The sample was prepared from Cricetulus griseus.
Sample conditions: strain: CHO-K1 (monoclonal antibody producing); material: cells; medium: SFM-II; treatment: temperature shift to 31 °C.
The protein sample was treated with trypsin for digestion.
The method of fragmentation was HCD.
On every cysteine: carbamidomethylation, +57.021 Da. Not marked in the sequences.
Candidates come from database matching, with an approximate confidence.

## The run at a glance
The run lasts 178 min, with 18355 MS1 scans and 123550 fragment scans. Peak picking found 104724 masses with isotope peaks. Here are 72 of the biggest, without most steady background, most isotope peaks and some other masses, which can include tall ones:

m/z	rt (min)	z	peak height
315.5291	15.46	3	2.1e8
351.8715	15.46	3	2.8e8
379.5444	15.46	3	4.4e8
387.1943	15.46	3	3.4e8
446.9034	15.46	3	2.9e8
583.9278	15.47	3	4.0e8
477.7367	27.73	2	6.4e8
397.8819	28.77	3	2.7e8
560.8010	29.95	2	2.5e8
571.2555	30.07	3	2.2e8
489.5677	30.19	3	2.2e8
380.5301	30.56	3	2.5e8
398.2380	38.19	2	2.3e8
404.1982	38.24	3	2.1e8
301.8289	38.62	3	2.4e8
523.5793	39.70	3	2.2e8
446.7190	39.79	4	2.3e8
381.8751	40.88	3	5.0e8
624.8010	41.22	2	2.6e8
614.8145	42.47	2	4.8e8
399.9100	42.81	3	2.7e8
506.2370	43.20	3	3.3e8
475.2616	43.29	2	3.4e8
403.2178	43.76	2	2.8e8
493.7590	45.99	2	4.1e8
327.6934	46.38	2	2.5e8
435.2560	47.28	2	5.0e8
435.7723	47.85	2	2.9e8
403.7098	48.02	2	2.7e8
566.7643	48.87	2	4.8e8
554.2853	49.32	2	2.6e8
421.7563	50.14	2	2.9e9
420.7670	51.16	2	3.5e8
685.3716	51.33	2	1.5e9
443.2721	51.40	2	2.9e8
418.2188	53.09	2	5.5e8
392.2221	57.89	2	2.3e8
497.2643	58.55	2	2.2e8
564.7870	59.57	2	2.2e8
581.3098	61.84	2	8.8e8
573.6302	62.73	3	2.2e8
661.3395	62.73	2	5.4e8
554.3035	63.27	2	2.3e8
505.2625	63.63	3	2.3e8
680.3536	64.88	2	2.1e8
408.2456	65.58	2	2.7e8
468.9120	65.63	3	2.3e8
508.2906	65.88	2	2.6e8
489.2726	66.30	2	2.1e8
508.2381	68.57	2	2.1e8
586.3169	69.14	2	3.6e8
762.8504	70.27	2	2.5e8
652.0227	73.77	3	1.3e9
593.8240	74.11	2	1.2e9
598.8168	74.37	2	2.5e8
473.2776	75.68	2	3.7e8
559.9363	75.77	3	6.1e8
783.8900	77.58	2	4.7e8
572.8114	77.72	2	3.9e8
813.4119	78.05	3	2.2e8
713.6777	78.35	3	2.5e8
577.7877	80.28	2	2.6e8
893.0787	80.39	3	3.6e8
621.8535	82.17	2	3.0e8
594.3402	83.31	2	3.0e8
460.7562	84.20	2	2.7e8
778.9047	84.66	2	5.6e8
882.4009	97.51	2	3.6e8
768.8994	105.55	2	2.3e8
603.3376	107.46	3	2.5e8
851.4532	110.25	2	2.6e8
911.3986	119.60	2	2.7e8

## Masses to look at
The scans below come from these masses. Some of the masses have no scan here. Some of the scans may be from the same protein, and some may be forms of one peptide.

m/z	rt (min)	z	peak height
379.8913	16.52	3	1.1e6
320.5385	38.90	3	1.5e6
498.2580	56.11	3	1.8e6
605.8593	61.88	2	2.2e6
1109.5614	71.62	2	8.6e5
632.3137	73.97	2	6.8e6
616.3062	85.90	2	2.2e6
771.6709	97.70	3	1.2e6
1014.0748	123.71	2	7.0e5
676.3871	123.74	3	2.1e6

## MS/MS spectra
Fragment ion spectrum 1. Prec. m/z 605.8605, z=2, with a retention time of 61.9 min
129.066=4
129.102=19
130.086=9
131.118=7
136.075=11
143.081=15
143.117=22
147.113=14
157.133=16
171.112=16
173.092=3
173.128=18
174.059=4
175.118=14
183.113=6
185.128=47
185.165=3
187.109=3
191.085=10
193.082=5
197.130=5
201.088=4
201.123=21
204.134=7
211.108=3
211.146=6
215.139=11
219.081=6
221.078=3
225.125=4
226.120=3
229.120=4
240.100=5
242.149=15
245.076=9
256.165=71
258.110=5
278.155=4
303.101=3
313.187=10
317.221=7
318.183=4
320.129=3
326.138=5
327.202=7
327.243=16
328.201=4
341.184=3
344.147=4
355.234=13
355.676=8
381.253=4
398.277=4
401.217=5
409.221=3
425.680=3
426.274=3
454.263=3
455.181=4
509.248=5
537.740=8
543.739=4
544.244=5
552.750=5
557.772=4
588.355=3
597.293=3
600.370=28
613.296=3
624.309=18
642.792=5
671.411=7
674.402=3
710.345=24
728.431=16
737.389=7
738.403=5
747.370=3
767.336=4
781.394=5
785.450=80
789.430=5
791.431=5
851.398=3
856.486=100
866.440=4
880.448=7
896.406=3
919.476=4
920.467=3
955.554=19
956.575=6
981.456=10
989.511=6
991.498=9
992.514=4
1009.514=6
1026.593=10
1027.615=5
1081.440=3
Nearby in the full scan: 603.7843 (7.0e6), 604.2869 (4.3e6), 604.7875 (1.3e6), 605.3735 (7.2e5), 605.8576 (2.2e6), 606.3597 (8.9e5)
What each peak is: y1 at 147.11, y3 at 317.22, y6 at 600.37, y7 at 671.41, y8 at 728.43, y9 at 785.45, y10 at 856.49, y11 at 955.55, y12 at 1026.59, b2 at 185.13, b3 at 256.17, b4 at 355.23, b5 at 426.27, y1-18 at 129.10, y1-17 at 130.09, y4-18 at 398.28, y7-18(2+) at 327.20, a2 at 157.13, internal AG at 129.07, internal AA at 143.08, internal AV-28 at 143.12, internal AV at 171.11, internal SV at 187.11, internal GAP at 226.12, internal AAV at 242.15, internal AAVA at 313.19, internal PSVG at 341.18, internal PSVGI at 454.26
Interpretation: LAAVAGGAPSVGIK
Probability: 0.99

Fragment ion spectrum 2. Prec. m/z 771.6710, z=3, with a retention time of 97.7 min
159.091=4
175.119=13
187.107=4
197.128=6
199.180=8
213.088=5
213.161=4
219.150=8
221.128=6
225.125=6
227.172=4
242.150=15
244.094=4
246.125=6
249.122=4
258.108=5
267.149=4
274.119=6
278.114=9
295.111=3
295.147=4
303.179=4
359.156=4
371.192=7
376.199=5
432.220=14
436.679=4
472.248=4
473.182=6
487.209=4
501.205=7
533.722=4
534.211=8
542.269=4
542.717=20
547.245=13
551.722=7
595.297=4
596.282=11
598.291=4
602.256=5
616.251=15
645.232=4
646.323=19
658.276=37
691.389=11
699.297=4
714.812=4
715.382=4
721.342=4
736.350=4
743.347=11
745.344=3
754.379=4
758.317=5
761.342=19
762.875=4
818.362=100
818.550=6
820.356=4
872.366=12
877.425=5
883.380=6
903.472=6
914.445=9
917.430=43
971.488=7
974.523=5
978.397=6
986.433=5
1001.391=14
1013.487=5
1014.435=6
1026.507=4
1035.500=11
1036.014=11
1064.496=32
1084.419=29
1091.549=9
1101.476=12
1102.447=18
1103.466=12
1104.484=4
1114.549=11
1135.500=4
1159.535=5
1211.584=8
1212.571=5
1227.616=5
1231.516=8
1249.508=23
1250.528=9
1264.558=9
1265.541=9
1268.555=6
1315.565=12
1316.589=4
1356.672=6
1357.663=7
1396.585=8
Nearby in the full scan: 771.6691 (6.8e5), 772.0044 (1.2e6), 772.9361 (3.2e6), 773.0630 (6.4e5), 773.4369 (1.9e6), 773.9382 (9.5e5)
What each peak is: y1 at 175.12, y3 at 303.18, y4 at 432.22, y5 at 547.25, y6 at 646.32, y7 at 761.34, y8 at 818.36, y9 at 917.43, y10 at 1064.50, y11 at 1211.58, y13(2+) at 721.34, b4 at 473.18, b6 at 645.23, b7 at 758.32, b8 at 872.37, b8(2+) at 436.68, b9 at 1001.39, b9(2+) at 501.21, b10 at 1102.45, b10(2+) at 551.72, b11 at 1249.51, b12 at 1396.59, y7-18 at 743.35, b10-18 at 1084.42, b10-18(2+) at 542.72, b11-18 at 1231.52, b11-18(2+) at 616.25, internal TF-28 at 221.13, internal NE at 244.09, internal TF at 249.12, internal EGA at 258.11, internal FF-28 at 267.15, internal FF at 295.15, internal VGDV at 371.19
Interpretation: N(+0.98)GYHGDLNETFFVGDVDEGAR
Probability: 0.98

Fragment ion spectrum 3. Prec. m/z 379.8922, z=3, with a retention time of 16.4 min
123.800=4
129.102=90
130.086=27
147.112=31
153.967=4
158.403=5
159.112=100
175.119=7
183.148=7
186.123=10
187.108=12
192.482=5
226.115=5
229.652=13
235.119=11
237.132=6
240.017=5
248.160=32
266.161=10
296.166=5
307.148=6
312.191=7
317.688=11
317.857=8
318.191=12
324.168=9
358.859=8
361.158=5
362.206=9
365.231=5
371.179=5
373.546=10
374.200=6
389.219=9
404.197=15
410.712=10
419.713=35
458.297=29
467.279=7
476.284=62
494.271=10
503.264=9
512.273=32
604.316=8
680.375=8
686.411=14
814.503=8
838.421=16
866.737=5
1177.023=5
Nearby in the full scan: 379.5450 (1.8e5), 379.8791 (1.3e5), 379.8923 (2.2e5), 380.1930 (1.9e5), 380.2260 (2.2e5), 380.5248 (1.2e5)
What each peak is: y1 at 147.11, y2 at 248.16, y4 at 458.30, y4(2+) at 229.65, y6 at 686.41, y7 at 814.50, y8(2+) at 476.28, y8(3+) at 317.86, b2 at 187.11, b3 at 324.17, b6 at 680.38, b7(2+) at 389.22, y1-18 at 129.10, y1-17 at 130.09, y8-18(2+) at 467.28, a2 at 159.11, internal VH at 237.13, internal HK at 266.16, internal PIT at 312.19, internal VHK at 365.23, internal HKVE at 494.27
Interpretation: SVHKVEPITK
Probability: 0.99
Looks chimeric with: IGKPHTVPCK (3+), giving y3 at 404.20, y4 at 503.26, y5 at 604.32, y7 at 838.42

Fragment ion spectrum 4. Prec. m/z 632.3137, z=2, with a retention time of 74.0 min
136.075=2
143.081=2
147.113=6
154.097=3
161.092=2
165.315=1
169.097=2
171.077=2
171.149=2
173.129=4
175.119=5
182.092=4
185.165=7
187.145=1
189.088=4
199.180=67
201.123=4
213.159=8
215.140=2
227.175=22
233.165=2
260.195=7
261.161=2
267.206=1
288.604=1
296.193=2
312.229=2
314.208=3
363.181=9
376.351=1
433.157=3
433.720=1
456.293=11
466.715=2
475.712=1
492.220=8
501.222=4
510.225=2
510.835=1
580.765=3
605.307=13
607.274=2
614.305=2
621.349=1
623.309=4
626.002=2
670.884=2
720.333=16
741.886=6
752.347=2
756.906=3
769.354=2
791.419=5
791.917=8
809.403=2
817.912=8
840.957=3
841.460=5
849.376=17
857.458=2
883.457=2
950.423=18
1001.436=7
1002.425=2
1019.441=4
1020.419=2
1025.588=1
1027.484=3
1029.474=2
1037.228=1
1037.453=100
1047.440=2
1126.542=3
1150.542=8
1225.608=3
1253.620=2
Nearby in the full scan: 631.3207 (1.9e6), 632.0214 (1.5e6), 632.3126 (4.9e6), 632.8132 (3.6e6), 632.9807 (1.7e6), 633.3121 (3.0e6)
What each peak is: y1 at 175.12, y3 at 363.18, y4 at 492.22, y5 at 605.31, y6 at 720.33, y7 at 849.38, y8 at 950.42, y8(2+) at 475.71, y9 at 1037.45, y10 at 1150.54, b2 at 227.18, b3 at 314.21, y8-18(2+) at 466.72, y9-18 at 1019.44, y9-17 at 1020.42, y9-18(2+) at 510.23, b3-18 at 296.19, a2 at 199.18, precursor-18(2+) at 623.31, internal ST-28 at 161.09, internal ST-18 at 171.08, internal LS-28 at 173.13, internal ST at 189.09, internal LS at 201.12, internal STED at 433.16
Interpretation: LLSTEDIEGMR
Probability: 0.99

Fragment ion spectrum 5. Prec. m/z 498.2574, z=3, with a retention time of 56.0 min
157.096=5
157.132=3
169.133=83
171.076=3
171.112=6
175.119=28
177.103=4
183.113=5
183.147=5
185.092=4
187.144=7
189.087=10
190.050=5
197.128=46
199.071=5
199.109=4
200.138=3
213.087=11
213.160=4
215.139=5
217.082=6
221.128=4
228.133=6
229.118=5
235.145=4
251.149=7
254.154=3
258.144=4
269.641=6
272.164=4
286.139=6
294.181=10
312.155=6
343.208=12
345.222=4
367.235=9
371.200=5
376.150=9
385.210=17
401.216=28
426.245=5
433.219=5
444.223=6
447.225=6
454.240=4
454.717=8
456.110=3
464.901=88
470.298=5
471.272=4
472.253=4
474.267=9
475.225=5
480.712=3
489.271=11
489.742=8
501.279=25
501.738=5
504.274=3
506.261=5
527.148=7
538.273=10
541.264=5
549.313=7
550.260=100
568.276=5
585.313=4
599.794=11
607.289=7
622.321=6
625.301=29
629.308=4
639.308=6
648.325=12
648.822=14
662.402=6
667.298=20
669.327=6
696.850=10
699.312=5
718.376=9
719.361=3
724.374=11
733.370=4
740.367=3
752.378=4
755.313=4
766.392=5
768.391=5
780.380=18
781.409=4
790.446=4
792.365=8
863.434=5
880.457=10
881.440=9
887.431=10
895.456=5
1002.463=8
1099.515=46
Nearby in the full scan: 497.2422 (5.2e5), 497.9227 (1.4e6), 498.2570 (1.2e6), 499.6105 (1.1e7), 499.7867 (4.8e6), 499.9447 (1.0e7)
What each peak is: y1 at 175.12, y3 at 401.22, y4 at 538.27, y4(2+) at 269.64, y5 at 625.30, y6 at 724.37, y7 at 887.43, y7(2+) at 444.22, y8 at 1002.46, y8(2+) at 501.74, y9 at 1099.52, y9(2+) at 550.26, y10(2+) at 599.79, y11(2+) at 648.33, y12(2+) at 696.85, y12(3+) at 464.90, b2 at 197.13, b3 at 294.18, b7 at 768.39, y5-18 at 607.29, y9-18(2+) at 541.26, y11-18(2+) at 639.31, a2 at 169.13, internal PD-28 at 185.09, internal PD at 213.09, internal VPD at 312.16, internal PDY at 376.15, internal PPVPD at 506.26, internal PPVPDY at 669.33, internal PDYVSH at 699.31, y11(2+)+i at 648.82
Interpretation: VPPVPDYVSHPER picked at isotope +1
Probability: 0.99

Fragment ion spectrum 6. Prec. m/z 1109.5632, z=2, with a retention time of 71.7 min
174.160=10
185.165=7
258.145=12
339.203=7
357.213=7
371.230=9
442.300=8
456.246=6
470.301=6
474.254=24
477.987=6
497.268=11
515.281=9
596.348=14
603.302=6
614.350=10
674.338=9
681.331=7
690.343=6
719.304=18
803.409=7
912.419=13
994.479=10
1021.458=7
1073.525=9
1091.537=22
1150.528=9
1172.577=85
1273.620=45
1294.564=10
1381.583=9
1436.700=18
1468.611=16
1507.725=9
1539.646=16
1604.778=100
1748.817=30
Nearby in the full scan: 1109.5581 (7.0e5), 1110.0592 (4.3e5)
What each peak is: y4 at 474.25, y5 at 603.30, y6 at 674.34, y11 at 1172.58, y12 at 1273.62, y13 at 1436.70, y14 at 1507.73, y15 at 1604.78, y17 at 1748.82, b4 at 357.21, b5 at 470.30, b7 at 614.35, y2-18 at 258.15, y4-18 at 456.25, y20-18(2+) at 994.48, b4-18 at 339.20, b7-18 at 596.35, a2 at 185.17, a5 at 442.30
Interpretation: LVSGLGSPAYTPATTQAEPTEK
Probability: 0.90

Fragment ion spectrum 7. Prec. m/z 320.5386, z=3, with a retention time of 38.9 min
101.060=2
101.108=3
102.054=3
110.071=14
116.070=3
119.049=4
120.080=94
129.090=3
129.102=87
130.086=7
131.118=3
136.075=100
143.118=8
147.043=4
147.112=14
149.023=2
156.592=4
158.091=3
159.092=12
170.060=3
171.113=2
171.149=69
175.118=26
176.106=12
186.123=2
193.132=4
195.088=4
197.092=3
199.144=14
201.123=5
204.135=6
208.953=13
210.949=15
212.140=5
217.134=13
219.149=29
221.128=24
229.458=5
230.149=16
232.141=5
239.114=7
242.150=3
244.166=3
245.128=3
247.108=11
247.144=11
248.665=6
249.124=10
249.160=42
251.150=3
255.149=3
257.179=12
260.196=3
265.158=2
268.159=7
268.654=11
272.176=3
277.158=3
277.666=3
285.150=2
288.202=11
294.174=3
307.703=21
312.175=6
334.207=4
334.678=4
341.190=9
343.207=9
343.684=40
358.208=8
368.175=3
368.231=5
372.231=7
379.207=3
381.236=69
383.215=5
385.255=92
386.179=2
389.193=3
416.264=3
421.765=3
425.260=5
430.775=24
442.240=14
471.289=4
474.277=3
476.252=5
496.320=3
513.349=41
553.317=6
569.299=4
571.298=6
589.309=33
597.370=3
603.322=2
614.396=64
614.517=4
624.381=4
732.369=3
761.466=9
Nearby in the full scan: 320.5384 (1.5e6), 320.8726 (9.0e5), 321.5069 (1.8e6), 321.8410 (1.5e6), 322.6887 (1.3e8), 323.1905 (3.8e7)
What each peak is: y1 at 175.12, y2 at 288.20, y3 at 385.26, y3(2+) at 193.13, y4 at 513.35, y4(2+) at 257.18, y5 at 614.40, y5(2+) at 307.70, y6 at 761.47, y6(2+) at 381.24, y7(2+) at 430.78, b2 at 199.14, y1-17 at 158.09, y3-17 at 368.23, y4-17 at 496.32, y4-17(2+) at 248.67, y5-17 at 597.37, y6-18(2+) at 372.23, y7-18(2+) at 421.77, a2 at 171.15, internal TK-18 at 212.14, internal VF-28 at 219.15, internal FT-28 at 221.13, internal TK at 230.15, internal VF at 247.14, internal FT at 249.12, imm(K) at 101.11, imm(F) at 120.08
Interpretation: VVFTKPIR
Probability: 0.99

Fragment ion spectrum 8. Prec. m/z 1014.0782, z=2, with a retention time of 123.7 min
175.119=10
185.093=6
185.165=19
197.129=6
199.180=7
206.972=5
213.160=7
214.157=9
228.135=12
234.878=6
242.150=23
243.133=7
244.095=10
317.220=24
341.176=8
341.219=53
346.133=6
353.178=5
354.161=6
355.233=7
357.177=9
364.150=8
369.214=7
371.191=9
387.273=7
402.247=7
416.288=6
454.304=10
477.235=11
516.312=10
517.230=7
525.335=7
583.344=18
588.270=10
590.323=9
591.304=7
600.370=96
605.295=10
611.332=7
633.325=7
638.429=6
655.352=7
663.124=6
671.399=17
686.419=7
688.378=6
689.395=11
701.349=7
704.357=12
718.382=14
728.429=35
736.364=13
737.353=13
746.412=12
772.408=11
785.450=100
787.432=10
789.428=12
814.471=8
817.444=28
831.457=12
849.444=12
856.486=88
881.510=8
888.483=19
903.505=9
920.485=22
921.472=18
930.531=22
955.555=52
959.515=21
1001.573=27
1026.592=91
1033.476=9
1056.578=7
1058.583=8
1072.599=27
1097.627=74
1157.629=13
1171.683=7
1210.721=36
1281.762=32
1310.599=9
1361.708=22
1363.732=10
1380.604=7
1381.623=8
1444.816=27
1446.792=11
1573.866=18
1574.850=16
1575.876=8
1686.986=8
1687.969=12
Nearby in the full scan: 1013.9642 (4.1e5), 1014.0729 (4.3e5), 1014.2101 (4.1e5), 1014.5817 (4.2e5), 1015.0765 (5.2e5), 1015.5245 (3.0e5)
Relative to scan 1, this peptide measures about 816.44 Da heavier. Shared peaks include scan 1's y3, y6, y7, y8, y9, y10, y11 and y12. Moved by the same mass: that scan's b2 to 1001.57 (b9 here), b3 to 1072.60 (b10 here), b4 to 1171.68 (b11 here).
What each peak is: y3 at 317.22, y4 at 416.29, y6 at 600.37, y7 at 671.40, y8 at 728.43, y9 at 785.45, y10 at 856.49, y11 at 955.56, y12 at 1026.59, y13 at 1097.63, y14 at 1210.72, y15 at 1281.76, y16 at 1444.82, y17 at 1573.87, y17(2+) at 787.43, b2 at 213.16, b3 at 341.22, b4 at 454.30, b5 at 583.34, b6 at 746.41, b7 at 817.44, b8 at 930.53, b9 at 1001.57, b10 at 1072.60, b11 at 1171.68, a2 at 185.17, internal PS at 185.09, internal QI-28 at 214.16, internal VQ at 228.14, internal QI at 242.15, internal IE at 243.13, internal LAAV at 355.23, internal EYA at 364.15, internal QIE at 371.19, internal IEYA at 477.24
Interpretation: LVQIEYALAAVAGGAPSVGIK
Probability: 0.99

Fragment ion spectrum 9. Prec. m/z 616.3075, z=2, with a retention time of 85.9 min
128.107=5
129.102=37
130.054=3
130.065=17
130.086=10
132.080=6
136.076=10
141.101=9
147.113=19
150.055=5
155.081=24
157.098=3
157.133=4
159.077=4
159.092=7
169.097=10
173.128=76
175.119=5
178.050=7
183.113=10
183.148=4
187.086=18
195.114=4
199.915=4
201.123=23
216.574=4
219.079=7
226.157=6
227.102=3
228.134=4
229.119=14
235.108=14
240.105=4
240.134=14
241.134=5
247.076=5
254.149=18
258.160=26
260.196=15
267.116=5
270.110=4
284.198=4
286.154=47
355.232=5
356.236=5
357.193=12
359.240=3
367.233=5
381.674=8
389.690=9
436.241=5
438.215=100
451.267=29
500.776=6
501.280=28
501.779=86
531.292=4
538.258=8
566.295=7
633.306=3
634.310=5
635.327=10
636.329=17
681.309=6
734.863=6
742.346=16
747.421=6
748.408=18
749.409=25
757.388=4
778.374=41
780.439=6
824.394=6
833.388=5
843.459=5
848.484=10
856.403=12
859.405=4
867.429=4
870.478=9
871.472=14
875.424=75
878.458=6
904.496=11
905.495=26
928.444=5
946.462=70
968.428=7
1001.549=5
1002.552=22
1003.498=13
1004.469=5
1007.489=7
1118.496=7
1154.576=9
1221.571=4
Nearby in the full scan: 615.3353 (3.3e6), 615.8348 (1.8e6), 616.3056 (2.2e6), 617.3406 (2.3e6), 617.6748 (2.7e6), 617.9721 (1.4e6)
What each peak is: y3 at 451.27, y4 at 566.30, y6 at 778.37, y6(2+) at 389.69, y7 at 875.42, y7(2+) at 438.22, y8 at 946.46, b2 at 286.15, b3 at 357.19, y8-18 at 928.44, a2 at 258.16, imm(Y) at 136.08, imm(W) at 159.09
Interpretation: VWAPPDDYRL
Probability: 0.99

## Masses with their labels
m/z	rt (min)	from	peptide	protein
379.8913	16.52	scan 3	SVHKVEPITK	Psma2
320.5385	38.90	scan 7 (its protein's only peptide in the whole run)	VVFTKPIR	Tssc4 (rests on one peptide)
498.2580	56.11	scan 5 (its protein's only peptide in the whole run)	VPPVPDYVSHPER picked at isotope +1	Tssc4 (rests on one peptide)
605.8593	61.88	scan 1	LAAVAGGAPSVGIK	Psma2
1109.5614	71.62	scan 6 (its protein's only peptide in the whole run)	LVSGLGSPAYTPATTQAEPTEK	Palm2akap2 (rests on one peptide)
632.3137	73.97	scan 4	LLSTEDIEGMR	Metap1
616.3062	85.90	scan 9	VWAPPDDYRL	Mrpl13
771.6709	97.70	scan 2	N(+0.98)GYHGDLNETFFVGDVDEGAR	Metap1
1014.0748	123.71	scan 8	LVQIEYALAAVAGGAPSVGIK	Psma2
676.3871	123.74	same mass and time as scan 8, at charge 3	LVQIEYALAAVAGGAPSVGIK	Psma2

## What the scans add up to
- Scans 1, 3 and 8: 3 peptides of Proteasome subunit alpha type (Psma2, G3HSF3). These scans cover residues 19-39 and 61-70 of its 234 residues.
- Scans 2 and 4: 2 peptides of Methionine aminopeptidase (Metap1, A0A8C2LI40). These scans cover residues 130-140 and 226-246 of its 386 residues.
- Scans 5 and 7: 2 peptides of U5 small nuclear ribonucleoprotein TSSC4 (Tssc4, A0A9J7FSW6). These scans cover residues 146-158 and 210-217 of its 317 residues.